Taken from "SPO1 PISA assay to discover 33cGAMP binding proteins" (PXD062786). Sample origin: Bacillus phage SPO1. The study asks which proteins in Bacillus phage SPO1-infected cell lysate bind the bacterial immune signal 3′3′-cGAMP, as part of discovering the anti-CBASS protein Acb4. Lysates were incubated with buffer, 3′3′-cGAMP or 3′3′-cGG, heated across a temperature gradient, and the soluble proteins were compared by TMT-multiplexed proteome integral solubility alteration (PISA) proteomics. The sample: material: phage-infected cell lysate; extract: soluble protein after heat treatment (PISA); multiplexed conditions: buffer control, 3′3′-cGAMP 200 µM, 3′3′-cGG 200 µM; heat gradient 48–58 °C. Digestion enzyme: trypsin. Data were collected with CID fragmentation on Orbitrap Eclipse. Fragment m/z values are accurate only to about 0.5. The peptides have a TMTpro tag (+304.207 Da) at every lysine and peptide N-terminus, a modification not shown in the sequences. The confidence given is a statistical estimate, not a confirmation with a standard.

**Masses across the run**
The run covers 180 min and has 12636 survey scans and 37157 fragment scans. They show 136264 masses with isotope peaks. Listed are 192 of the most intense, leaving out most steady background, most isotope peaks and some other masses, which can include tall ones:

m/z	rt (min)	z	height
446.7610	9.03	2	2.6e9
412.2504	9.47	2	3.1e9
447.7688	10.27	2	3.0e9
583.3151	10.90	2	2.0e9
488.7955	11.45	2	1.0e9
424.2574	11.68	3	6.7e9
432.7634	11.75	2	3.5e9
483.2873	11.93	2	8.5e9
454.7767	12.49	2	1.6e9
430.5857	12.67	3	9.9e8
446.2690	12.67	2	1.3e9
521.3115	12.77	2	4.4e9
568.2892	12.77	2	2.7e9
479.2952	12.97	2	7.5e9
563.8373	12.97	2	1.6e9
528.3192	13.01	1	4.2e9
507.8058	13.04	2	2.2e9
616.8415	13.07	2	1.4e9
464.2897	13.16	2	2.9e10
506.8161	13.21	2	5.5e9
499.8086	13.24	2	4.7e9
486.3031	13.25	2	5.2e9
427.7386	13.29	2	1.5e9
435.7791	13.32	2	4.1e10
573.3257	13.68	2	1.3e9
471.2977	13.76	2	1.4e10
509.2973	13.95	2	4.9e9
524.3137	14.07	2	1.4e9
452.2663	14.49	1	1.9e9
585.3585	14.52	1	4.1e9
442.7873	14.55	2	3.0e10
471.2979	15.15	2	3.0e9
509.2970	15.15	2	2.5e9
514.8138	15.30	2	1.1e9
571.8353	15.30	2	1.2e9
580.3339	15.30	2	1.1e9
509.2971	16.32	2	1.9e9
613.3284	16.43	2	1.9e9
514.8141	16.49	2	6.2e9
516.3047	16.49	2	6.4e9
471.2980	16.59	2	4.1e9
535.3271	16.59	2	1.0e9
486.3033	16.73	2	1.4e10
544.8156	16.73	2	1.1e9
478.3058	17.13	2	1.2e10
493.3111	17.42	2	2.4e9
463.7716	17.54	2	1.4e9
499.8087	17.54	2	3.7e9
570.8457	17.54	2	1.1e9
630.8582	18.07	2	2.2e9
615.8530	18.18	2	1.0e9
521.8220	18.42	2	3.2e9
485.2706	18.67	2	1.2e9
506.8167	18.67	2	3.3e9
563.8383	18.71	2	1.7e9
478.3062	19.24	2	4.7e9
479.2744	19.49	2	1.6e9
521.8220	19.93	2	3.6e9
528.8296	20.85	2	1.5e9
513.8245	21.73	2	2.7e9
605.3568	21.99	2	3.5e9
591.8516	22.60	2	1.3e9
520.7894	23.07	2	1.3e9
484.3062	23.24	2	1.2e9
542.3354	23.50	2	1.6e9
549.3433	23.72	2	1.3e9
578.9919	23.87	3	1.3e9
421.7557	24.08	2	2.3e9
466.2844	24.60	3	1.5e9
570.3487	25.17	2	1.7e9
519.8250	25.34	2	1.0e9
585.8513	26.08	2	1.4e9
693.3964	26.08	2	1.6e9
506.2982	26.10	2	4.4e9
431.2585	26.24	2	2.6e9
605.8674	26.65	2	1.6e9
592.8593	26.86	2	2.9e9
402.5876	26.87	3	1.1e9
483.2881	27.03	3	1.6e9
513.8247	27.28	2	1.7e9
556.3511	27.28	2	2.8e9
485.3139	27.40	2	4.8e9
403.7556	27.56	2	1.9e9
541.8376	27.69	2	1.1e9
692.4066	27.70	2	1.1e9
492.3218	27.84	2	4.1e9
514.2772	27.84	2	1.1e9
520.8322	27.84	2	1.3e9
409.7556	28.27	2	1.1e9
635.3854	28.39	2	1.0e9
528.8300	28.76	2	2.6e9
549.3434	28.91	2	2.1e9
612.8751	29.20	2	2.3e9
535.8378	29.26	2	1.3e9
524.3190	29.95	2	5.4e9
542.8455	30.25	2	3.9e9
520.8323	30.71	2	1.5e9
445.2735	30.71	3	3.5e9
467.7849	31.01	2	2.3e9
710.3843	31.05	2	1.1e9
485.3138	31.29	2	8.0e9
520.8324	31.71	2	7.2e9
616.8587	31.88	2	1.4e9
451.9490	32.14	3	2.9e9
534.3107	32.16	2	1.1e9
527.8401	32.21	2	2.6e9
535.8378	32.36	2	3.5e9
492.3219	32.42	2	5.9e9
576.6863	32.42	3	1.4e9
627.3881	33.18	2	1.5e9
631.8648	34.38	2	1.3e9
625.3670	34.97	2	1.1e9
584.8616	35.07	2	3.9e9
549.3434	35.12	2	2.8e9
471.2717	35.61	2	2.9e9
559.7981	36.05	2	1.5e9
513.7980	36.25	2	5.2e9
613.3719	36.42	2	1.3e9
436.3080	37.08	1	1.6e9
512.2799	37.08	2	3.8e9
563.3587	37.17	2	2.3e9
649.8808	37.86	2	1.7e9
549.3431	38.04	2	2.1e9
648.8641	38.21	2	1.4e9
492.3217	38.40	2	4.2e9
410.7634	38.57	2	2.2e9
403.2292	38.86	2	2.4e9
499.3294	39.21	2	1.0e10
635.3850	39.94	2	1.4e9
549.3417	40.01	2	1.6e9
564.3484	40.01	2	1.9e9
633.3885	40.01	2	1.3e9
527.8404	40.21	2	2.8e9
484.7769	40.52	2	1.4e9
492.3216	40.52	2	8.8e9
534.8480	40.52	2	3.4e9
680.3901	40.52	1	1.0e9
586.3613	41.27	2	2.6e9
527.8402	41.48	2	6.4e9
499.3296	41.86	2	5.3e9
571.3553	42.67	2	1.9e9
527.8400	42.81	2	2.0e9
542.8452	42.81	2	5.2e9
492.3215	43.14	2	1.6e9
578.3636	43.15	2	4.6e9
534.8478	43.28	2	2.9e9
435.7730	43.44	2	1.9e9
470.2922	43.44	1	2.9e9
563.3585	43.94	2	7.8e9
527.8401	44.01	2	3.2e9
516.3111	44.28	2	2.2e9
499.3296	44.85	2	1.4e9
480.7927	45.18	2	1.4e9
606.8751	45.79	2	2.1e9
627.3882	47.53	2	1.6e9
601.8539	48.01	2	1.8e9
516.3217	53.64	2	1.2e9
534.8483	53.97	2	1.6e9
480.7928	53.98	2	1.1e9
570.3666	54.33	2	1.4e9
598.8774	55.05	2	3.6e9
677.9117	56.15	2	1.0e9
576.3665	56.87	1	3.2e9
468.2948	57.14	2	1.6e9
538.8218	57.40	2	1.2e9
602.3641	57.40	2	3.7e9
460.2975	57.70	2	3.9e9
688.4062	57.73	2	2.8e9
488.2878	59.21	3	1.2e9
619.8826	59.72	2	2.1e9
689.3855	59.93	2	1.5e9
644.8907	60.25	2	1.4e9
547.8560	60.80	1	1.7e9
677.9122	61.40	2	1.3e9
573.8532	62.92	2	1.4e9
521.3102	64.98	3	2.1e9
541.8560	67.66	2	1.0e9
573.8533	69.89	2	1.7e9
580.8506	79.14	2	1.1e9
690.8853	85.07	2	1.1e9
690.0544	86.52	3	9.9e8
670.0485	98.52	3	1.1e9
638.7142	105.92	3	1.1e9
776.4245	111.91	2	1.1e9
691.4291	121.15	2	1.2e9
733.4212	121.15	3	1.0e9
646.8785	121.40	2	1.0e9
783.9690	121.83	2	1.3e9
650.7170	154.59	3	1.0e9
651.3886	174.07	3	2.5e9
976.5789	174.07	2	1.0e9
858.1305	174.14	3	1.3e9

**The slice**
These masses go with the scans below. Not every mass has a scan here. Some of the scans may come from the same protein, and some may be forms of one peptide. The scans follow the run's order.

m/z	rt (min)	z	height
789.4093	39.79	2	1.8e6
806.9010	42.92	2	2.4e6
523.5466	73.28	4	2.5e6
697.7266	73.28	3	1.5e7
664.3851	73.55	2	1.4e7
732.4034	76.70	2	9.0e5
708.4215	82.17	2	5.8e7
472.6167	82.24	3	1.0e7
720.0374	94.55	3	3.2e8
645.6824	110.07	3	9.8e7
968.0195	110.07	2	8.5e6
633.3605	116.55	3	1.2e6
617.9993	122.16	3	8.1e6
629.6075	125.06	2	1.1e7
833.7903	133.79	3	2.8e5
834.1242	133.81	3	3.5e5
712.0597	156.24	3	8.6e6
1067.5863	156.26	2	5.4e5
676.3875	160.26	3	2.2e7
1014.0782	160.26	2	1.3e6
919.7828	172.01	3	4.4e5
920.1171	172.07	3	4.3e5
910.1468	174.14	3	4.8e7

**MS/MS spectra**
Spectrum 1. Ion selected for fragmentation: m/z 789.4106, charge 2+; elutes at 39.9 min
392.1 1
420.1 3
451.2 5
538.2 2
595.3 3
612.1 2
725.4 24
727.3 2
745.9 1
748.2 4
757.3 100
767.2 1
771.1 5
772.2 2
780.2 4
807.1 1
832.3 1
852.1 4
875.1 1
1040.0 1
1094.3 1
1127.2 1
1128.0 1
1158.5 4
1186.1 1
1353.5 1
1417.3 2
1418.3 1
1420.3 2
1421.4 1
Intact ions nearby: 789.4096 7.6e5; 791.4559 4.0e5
Likeliest peptide: DGM(ox)LDQM(ox)K (prob. 30%)
Annotation:
451.2  y1
780.2  p-H2O(2+)
852.1  b5
1158.5  y7
420.1  b1
392.1  a1

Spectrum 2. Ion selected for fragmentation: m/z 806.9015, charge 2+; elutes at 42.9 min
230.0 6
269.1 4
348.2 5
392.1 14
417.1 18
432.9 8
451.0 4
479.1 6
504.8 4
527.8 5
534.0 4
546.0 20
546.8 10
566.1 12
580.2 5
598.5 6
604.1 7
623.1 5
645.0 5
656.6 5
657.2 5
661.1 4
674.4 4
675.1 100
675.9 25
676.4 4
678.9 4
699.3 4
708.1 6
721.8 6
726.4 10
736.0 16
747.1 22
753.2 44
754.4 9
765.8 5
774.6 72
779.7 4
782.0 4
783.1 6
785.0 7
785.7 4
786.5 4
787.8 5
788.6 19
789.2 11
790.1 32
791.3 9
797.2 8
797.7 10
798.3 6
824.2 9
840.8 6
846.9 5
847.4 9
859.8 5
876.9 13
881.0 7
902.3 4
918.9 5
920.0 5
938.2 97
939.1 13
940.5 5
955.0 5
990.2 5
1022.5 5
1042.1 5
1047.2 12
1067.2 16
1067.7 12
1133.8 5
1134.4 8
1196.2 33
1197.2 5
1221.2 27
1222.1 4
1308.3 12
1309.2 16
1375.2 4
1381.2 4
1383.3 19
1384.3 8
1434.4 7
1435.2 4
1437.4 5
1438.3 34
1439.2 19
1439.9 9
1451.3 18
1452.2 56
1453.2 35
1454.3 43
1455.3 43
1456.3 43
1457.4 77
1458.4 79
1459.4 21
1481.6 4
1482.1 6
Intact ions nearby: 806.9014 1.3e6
Likeliest peptide: SSSGLSDEEIER (prob. 99%)
Annotation:
675.1  y5
938.2  b7
1438.3  b11
1196.2  b9
790.1  y6
1221.2  y11
675.9  y5+i
546.0  y4
1439.2  b11+i
417.1  y3
1309.2  b10
1067.2  b8
736.0  b5
392.1  b1
876.9  y7
939.1  b7+i
566.1  b3
1047.2  y9
797.7  p-H2O(2+)
1134.4  y10
708.1  a5
479.1  b2
657.2  y5-H2O
623.1  b4
990.2  y8
1197.2  b9+i
1222.1  y11+i
451.0  a2

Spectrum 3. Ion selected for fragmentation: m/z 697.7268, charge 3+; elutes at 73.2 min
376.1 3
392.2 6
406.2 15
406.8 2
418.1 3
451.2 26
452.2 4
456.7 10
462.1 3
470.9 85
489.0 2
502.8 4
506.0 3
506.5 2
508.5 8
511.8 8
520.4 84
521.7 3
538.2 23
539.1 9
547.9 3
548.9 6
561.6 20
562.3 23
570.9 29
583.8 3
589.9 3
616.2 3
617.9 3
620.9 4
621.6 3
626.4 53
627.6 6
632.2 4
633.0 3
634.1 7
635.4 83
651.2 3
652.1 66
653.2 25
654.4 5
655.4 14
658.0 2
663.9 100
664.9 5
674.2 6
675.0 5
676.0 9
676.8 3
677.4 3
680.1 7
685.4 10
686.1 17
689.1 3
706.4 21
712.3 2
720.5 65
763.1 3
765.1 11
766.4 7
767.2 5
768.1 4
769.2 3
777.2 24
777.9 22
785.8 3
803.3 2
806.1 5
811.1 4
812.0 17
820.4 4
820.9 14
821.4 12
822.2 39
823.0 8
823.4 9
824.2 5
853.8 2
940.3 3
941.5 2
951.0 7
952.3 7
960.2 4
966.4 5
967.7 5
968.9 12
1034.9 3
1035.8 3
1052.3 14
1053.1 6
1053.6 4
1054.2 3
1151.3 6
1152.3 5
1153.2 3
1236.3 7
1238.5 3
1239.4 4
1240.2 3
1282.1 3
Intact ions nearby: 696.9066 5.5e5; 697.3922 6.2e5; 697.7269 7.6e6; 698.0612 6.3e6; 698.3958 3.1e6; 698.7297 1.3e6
Likeliest peptide: AIANHEVTEGINSK (prob. 99%)
Annotation:
663.9  b10(2+)
470.9  b6(2+)
520.4  b7(2+)
635.4  b9(2+)
652.1  y3
720.5  b11(2+)
626.4  b9-H2O(2+)
822.2  y5
570.9  b8(2+)
451.2  y1
653.2  y3+i
777.2  b12(2+)
538.2  y2
561.6  b8-H2O(2+)
812.0  b13-H2O(2+)
406.2  b5(2+)
820.9  b13(2+)
1052.3  y7
765.1  y4
539.1  y2+i
674.2  b4
452.2  y1+i
940.3  b6
376.1  b1
489.0  b2

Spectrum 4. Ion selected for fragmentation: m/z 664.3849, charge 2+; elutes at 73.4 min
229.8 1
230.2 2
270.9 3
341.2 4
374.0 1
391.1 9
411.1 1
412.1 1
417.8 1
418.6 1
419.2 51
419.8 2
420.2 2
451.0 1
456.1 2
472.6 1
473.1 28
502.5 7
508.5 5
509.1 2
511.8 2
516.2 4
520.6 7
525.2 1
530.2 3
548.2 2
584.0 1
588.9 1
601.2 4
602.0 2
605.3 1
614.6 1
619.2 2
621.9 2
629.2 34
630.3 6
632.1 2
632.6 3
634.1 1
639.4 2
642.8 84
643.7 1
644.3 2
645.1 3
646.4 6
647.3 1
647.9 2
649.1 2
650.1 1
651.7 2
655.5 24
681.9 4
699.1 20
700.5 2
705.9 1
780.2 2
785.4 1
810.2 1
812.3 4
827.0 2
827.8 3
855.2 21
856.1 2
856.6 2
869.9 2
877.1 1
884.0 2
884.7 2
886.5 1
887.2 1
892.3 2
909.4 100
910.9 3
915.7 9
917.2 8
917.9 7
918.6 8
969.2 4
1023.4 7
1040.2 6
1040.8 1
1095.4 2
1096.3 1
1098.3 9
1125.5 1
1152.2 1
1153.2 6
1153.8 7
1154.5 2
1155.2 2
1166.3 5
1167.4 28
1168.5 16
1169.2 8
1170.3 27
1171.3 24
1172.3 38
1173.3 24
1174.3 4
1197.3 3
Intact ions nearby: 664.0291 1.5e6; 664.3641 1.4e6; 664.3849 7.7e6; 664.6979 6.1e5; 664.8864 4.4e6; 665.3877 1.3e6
Likeliest peptide: NPLPENAIR (prob. 99%)
Annotation:
909.4  y8
419.2  b1
629.2  b3
473.1  y4
655.5  p-H2O(2+)
855.2  b5
699.1  y6
391.1  a1
1023.4  b7-NH3
630.3  b3+i
601.2  a3
516.2  b2
812.3  y7
969.2  b6
456.1  y4-NH3
892.3  y8-NH3
856.1  b5+i

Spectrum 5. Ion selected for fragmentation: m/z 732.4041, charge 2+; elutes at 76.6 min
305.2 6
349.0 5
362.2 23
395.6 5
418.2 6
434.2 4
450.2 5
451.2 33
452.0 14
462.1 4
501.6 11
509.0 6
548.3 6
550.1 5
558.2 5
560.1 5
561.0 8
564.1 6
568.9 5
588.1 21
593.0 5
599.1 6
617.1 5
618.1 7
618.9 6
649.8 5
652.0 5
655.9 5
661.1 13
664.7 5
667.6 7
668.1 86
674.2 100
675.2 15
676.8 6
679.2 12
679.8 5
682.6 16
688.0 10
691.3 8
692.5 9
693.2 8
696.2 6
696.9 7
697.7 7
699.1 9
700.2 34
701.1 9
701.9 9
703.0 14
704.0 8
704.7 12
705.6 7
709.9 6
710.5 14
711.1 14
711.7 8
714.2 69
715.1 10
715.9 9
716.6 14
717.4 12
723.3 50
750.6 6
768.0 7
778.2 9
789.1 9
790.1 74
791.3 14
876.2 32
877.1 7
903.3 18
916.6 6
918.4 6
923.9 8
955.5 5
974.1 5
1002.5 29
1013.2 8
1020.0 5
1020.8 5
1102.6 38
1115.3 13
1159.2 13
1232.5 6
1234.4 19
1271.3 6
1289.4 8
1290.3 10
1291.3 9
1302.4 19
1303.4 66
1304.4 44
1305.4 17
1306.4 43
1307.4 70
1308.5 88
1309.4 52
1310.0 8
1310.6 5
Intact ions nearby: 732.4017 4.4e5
Likeliest peptide: GPESDIVLSSR (prob. 99%)
Annotation:
674.2  y6
790.1  b5
723.3  p-H2O(2+)
1102.6  y10
876.2  y8
1002.5  b7
362.2  b1
588.1  b3
903.3  b6
791.3  b5+i
1115.3  b8
789.1  y7
1289.4  b10
561.0  y5
877.1  y8+i
560.1  a3
349.0  y3
462.1  y4

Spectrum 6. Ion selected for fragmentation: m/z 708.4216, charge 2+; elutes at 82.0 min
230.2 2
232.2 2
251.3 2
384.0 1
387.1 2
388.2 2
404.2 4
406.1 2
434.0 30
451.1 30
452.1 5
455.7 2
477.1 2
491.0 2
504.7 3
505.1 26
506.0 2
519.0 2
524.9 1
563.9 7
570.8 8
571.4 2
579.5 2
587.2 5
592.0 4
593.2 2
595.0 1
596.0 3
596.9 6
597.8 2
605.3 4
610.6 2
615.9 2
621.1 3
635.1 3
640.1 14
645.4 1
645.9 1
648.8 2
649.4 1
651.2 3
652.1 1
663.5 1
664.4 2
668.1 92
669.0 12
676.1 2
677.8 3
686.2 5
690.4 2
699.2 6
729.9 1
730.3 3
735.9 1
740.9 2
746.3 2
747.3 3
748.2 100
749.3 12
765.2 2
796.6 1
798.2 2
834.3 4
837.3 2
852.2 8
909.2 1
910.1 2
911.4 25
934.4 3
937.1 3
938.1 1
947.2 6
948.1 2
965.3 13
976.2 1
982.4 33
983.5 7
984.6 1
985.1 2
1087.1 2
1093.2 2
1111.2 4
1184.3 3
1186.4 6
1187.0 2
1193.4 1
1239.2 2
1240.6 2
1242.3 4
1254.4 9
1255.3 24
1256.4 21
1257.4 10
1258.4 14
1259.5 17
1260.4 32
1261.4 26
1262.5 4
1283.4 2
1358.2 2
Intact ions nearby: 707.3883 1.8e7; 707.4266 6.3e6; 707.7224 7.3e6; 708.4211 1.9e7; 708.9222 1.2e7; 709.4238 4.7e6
Likeliest peptide: EAYPSIK (prob. 99%)
Annotation:
748.2  y4
668.1  b3
982.4  y6
451.1  y1
434.0  b1
505.1  b2
911.4  y5
640.1  a3
965.3  b6
669.0  b3+i
749.3  y4+i
852.2  b5
983.5  y6+i
699.2  p-H2O(2+)
947.2  b6-H2O
452.1  y1+i
834.3  b5-H2O
730.3  y4-H2O
651.2  y3
747.3  b4-H2O
506.0  b2+i
765.2  b4
948.1  b6-H2O+i
406.1  a1
652.1  y3+i

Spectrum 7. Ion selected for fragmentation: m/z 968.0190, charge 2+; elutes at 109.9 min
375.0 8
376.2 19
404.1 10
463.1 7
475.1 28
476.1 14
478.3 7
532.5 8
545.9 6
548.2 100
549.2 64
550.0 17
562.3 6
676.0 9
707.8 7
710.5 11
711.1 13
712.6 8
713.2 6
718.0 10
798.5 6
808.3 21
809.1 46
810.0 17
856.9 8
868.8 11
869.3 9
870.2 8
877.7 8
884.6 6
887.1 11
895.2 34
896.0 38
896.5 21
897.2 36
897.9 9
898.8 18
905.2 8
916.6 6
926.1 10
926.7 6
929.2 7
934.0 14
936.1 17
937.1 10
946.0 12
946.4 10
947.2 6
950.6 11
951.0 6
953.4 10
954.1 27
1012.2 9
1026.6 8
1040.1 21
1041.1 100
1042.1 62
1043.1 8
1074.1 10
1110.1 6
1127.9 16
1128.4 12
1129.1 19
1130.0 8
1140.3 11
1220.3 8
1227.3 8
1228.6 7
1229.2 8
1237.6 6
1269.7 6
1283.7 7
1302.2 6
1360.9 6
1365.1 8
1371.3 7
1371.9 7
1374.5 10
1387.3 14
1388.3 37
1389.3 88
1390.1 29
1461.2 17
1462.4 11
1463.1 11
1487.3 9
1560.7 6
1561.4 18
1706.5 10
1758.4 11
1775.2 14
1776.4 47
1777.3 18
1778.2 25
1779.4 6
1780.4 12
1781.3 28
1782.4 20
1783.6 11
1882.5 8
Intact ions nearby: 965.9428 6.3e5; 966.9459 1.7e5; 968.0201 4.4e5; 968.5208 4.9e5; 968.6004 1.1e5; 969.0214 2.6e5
Likeliest peptide: AVSFSEDSPYPK (prob. 90%)
Annotation:
548.2  y2
895.2  y5
475.1  b2
808.3  y4
376.2  b1
1387.3  b10
711.1  y3
562.3  b3

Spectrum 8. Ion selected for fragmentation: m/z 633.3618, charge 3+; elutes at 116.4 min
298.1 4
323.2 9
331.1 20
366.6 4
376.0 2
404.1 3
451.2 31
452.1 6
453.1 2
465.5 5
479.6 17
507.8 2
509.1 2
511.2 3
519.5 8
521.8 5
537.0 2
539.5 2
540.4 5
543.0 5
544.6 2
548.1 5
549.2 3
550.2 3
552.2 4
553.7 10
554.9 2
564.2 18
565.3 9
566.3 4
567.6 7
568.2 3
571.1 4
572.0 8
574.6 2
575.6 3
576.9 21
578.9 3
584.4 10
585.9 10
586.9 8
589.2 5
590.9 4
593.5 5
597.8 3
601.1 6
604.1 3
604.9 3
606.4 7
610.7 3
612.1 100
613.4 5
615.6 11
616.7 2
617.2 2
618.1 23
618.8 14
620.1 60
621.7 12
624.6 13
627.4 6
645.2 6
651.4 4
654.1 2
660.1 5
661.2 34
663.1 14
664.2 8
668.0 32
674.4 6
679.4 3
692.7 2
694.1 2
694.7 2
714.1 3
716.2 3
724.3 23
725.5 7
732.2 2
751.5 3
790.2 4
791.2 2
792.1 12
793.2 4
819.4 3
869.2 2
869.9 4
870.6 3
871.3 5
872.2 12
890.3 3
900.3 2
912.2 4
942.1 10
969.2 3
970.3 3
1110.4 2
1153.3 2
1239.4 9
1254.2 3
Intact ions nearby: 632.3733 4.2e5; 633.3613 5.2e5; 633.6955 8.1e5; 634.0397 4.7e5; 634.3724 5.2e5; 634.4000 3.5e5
Likeliest peptide: M(ox)FEAIGHEVIK (prob. 99%)
Annotation:
668.0  b9(2+)
451.2  y1
618.1  b8(2+)
724.3  b10(2+)
564.2  y2
663.1  y3
792.1  y4
553.7  b7(2+)
585.9  y8(2+)
565.3  y2+i
664.2  y3+i
793.2  y4+i
571.1  a2
969.2  b6

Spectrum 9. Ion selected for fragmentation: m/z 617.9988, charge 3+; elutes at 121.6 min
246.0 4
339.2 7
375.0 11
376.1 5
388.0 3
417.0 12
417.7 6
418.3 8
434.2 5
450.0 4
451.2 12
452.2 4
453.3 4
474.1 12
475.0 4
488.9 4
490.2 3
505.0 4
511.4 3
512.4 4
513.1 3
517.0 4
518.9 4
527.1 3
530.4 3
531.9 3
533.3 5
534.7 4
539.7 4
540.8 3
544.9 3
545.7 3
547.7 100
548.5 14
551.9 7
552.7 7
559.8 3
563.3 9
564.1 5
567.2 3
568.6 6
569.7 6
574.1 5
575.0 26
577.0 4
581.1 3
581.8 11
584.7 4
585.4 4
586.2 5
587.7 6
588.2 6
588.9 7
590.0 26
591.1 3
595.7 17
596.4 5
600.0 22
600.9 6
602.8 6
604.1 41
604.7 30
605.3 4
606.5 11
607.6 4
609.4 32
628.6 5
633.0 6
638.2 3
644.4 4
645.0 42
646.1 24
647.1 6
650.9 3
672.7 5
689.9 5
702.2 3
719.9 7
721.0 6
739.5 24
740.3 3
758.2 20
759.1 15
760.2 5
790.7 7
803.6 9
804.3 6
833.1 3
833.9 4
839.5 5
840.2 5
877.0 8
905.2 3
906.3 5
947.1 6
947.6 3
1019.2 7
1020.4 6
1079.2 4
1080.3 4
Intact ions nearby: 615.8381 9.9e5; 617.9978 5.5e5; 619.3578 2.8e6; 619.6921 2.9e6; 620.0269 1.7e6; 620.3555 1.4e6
Likeliest peptide: ETANINFIGNVEAR (prob. 90%)
Annotation:
547.7  b7(2+)
645.0  y6
604.1  b8(2+)
739.5  b11(2+)
758.2  y7
595.7  b8-H2O(2+) or b8-NH3(2+)
474.1  y4
417.0  b5(2+)
375.0  y3
803.6  b12(2+)
246.0  y2
475.0  y4+i

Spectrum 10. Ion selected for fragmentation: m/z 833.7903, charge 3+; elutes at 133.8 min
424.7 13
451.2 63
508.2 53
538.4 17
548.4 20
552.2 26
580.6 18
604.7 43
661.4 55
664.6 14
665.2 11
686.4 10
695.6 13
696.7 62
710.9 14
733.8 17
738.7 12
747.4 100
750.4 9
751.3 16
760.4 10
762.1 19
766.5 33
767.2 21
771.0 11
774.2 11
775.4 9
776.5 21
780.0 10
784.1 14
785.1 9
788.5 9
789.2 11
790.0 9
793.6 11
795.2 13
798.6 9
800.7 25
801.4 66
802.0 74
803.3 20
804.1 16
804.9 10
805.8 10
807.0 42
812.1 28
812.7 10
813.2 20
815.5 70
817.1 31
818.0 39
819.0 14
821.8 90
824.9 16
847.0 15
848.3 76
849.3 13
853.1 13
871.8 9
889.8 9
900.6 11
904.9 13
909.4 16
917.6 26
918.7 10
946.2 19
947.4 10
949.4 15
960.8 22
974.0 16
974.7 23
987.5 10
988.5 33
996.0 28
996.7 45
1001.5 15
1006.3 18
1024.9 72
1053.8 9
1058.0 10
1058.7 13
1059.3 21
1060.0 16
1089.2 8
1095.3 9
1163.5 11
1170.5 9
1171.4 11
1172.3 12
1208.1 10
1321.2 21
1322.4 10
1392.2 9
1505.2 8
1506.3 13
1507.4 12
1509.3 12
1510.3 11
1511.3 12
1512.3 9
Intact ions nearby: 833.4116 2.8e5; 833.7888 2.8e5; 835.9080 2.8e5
Likeliest peptide: GM(ox)TLEAGDIIATGTPSGVGK (prob. 99%)
Annotation:
747.4  b12(2+)
848.3  y6
1024.9  b19(2+)
451.2  y1
696.7  b11(2+)
661.4  b10(2+)
508.2  y2
996.7  b18(2+)
996.0  y18(2+)
1006.3  y8
751.3  y5
949.4  y7
849.3  y6+i
789.2  y14(2+)
760.4  y13(2+)
1095.3  b8

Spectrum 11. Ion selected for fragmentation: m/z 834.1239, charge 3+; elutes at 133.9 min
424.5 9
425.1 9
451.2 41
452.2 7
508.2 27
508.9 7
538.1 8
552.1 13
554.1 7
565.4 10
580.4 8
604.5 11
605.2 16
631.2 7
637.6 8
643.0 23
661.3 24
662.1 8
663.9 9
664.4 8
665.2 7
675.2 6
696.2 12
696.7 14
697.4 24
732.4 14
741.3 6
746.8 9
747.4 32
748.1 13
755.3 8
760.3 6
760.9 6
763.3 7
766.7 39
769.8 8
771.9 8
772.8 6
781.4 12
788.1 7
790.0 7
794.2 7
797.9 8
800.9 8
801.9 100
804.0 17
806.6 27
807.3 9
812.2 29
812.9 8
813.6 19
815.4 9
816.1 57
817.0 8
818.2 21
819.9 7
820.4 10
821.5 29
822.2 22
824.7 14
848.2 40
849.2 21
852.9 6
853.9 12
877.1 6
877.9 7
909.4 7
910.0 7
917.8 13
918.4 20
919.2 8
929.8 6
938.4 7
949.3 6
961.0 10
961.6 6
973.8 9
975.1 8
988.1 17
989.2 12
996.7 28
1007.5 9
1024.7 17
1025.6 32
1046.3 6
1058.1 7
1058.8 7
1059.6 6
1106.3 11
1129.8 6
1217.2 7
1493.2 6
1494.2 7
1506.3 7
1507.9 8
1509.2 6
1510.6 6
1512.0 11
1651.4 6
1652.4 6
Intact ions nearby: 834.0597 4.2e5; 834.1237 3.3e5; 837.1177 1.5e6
Likeliest peptide: GM(ox)TLEAGDIIATGTPSGVGK as its M+1 isotope (prob. 99%)
Annotation:
451.2  y1
848.2  y6
766.7  b13-H2O(2+)
747.4  b12(2+)
996.7  b18(2+)
508.2  y2
661.3  b10(2+)
849.2  y6+i
918.4  b16(2+)
696.7  b11(2+)
824.7  y15(2+)
815.4  y15-H2O(2+)
664.4  y4
909.4  b16-H2O(2+)
452.2  y1+i
760.3  y13(2+)

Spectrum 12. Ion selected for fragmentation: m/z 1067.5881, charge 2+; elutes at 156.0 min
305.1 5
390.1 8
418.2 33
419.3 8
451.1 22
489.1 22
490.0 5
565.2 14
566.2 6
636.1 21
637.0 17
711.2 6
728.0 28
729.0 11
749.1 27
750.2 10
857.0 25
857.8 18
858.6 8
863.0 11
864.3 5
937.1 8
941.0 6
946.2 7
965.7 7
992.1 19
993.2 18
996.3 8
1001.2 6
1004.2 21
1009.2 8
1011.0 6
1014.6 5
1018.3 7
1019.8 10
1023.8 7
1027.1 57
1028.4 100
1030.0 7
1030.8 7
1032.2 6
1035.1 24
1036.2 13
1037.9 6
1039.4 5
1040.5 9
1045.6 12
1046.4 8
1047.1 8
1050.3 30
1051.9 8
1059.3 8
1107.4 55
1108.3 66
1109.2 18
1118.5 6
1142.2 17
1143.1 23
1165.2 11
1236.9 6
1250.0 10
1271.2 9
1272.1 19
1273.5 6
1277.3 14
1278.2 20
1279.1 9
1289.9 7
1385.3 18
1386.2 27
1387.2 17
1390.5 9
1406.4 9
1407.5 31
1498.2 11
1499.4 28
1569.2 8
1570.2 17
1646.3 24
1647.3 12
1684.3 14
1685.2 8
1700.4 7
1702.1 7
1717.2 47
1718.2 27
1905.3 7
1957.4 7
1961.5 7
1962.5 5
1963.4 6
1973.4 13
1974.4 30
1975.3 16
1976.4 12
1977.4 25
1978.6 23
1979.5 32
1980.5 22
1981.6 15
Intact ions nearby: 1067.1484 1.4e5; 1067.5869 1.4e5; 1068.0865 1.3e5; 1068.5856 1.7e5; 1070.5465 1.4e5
Likeliest peptide: IAFINEDGIEYNK (prob. 99%)
Annotation:
1027.1  y6
1107.4  b7
418.2  b1
728.0  y3
749.1  b4
857.0  y4
489.1  b2
451.1  y1
636.1  b3
992.1  b6
1385.3  y9
1142.2  y7
1277.3  b9
565.2  y2
729.0  y3+i
750.2  b4+i
1271.2  y8
1406.4  b10
390.1  a1
419.3  b1+i
566.2  y2+i
711.2  y3-NH3
490.0  b2+i

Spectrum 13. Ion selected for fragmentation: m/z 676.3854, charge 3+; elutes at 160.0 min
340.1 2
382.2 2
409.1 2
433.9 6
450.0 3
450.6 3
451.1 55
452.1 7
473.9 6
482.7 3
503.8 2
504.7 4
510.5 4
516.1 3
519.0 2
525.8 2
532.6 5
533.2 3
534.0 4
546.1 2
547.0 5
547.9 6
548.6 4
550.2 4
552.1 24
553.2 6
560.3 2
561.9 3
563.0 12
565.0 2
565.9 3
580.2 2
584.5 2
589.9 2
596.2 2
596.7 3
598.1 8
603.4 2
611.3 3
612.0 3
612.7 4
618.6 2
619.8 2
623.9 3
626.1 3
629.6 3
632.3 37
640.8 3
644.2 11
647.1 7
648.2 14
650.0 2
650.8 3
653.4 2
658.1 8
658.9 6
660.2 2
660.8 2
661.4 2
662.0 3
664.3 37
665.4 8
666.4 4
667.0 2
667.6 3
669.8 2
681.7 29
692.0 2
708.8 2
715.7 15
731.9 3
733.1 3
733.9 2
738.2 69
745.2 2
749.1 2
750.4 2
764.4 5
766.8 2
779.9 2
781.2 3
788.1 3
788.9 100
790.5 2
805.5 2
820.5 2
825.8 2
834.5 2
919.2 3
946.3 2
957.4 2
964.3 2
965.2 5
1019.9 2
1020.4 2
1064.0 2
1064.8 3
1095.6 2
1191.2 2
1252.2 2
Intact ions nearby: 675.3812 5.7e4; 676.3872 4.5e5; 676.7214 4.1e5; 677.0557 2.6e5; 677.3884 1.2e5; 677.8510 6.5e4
Likeliest peptide: DTDLSEVQAVLTK (prob. 99%)
Annotation:
788.9  b12(2+)
738.2  b11(2+)
451.1  y1
632.3  b9(2+)
681.7  b10(2+)
552.1  y2
648.2  y3-NH3
452.1  y1+i
553.2  y2+i
764.4  y4
965.2  b6
749.1  b4

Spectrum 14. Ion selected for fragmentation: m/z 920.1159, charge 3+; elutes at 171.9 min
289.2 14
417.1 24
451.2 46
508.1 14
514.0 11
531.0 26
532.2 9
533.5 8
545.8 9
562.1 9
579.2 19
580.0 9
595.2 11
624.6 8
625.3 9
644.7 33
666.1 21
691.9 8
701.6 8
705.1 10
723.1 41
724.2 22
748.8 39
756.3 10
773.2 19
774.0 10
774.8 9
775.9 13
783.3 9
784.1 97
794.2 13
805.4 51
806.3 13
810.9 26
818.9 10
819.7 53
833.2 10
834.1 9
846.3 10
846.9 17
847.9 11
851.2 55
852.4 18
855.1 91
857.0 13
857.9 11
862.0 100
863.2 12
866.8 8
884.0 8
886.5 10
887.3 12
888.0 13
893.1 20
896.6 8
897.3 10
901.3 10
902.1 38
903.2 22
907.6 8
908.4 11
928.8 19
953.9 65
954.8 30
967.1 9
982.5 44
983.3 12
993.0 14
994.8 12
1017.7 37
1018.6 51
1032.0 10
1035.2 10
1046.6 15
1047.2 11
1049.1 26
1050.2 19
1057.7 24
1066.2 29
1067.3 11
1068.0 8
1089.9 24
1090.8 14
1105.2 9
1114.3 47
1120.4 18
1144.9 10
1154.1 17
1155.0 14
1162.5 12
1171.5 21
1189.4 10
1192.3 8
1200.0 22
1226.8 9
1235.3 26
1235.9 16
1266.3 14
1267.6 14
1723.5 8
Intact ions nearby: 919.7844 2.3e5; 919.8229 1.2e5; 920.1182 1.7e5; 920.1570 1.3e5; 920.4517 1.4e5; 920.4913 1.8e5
Likeliest peptide: SEGNNLFSIDNAAAFEELNGANR as its M+1 isotope (prob. 70%); or SEGNNLFSIDN(deam)AAAFEELNGANR (prob. 10%)
A deamidated peptide is hard to tell from a heavier isotope of the unmodified one.
Annotation, taking the likeliest candidate:
784.1  b12(2+)
855.1  b14(2+)
819.7  b13(2+)
1114.3  b18(2+)
748.8  b11(2+)
902.1  y8
1066.2  b7
531.0  y5
1235.3  b21(2+)
1049.1  y9
417.1  y4
903.2  y8+i
1050.2  y9+i
773.2  y7
1120.4  y10
1266.3  b9
993.0  b16(2+)
514.0  y5-NH3
1067.3  b7+i
846.3  y16(2+)
901.3  b6-H2O
532.2  y5+i

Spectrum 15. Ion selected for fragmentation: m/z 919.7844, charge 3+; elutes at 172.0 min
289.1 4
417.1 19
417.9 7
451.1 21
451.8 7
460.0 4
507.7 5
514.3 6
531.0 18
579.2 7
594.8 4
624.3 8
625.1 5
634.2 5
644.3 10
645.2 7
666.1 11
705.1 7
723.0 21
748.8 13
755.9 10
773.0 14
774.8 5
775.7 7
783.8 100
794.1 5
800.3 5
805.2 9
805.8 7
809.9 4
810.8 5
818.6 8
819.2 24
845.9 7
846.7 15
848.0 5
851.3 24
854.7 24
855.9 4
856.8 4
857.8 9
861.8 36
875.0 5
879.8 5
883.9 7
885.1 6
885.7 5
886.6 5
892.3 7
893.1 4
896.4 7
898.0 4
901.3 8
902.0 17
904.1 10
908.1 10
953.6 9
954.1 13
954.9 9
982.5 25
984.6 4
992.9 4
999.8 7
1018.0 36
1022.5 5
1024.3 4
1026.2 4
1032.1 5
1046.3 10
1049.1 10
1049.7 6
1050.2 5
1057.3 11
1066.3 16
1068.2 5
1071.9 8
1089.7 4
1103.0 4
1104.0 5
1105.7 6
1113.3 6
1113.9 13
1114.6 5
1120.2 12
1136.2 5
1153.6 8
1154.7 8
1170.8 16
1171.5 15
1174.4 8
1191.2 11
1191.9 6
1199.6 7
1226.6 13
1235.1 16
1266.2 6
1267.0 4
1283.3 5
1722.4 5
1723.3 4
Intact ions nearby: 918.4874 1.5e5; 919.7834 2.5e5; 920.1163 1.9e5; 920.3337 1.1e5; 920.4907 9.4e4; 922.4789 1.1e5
Likeliest peptide: SEGNNLFSIDNAAAFEELNGANR (prob. 99%)
Annotation:
783.8  b12(2+)
861.8  b22(3+)
854.7  b14(2+)
819.2  b13(2+)
417.1  y4
531.0  y5
902.0  y8
1170.8  b19(2+)
1235.1  b21(2+)
1066.3  b7
846.7  y16(2+)
773.0  y7
1113.9  b18(2+)
1120.2  y10
1191.2  y11
1057.3  b17(2+)
1049.1  y9
644.3  y6
901.3  b6-H2O
417.9  y4+i
1136.2  b8-NH3
992.9  b16(2+)
289.1  y2

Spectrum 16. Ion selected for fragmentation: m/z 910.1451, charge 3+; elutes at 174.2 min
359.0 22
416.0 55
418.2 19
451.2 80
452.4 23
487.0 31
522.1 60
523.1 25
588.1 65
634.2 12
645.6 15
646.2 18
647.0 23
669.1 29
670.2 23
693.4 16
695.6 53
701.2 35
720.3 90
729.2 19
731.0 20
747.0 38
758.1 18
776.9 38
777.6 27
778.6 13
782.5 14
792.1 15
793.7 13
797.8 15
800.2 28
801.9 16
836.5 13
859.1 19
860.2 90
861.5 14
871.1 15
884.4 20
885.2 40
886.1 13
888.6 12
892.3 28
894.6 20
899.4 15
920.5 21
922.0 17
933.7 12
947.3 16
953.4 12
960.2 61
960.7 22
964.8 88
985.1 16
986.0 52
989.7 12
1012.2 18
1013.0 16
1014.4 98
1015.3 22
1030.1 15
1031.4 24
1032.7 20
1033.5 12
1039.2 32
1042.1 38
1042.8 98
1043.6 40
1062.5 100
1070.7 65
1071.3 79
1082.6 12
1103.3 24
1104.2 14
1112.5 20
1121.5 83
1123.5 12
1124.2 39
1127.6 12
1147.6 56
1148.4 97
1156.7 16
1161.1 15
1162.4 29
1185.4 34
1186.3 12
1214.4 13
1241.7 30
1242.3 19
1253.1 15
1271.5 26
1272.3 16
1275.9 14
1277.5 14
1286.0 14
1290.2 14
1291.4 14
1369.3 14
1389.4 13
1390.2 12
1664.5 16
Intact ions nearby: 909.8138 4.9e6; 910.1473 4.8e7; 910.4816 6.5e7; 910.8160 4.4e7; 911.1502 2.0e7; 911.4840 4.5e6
Likeliest peptide: ITGTSNYEDTAGSDIVVITAGIAR (prob. 90%)
Annotation:
1014.4  b17(2+)
860.2  b6-H2O
964.8  b16(2+)
1121.5  b19(2+)
1071.3  b18(2+)
588.1  y6
416.0  y4
701.2  y7
1185.4  b21(2+)
487.0  y5
800.2  y8
1271.5  y13
359.0  y3
1112.5  b19-H2O(2+)
418.2  b1
1242.3  b22(2+)
1272.3  y13+i
899.4  y9
1277.5  b23(2+)
1214.4  y12
1127.6  y11

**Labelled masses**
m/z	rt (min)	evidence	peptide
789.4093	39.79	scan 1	DGM(ox)LDQM(ox)K (only a guess)
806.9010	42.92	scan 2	SSSGLSDEEIER
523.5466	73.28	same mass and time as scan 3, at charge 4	AIANHEVTEGINSK
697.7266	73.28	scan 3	AIANHEVTEGINSK
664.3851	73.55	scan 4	NPLPENAIR
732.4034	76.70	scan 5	GPESDIVLSSR
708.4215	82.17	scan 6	EAYPSIK
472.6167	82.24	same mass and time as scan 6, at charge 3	EAYPSIK
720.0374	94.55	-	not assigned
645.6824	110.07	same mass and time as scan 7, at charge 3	AVSFSEDSPYPK
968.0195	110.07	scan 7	AVSFSEDSPYPK
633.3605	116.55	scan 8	M(ox)FEAIGHEVIK
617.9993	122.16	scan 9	ETANINFIGNVEAR
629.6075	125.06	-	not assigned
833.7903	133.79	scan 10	GM(ox)TLEAGDIIATGTPSGVGK
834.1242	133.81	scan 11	GM(ox)TLEAGDIIATGTPSGVGK as its M+1 isotope
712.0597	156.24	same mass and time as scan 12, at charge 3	IAFINEDGIEYNK
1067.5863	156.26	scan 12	IAFINEDGIEYNK
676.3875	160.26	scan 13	DTDLSEVQAVLTK
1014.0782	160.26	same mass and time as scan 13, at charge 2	DTDLSEVQAVLTK
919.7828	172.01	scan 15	SEGNNLFSIDNAAAFEELNGANR
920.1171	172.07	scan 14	SEGNNLFSIDNAAAFEELNGANR as its M+1 isotope (uncertain)
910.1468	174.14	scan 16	ITGTSNYEDTAGSDIVVITAGIAR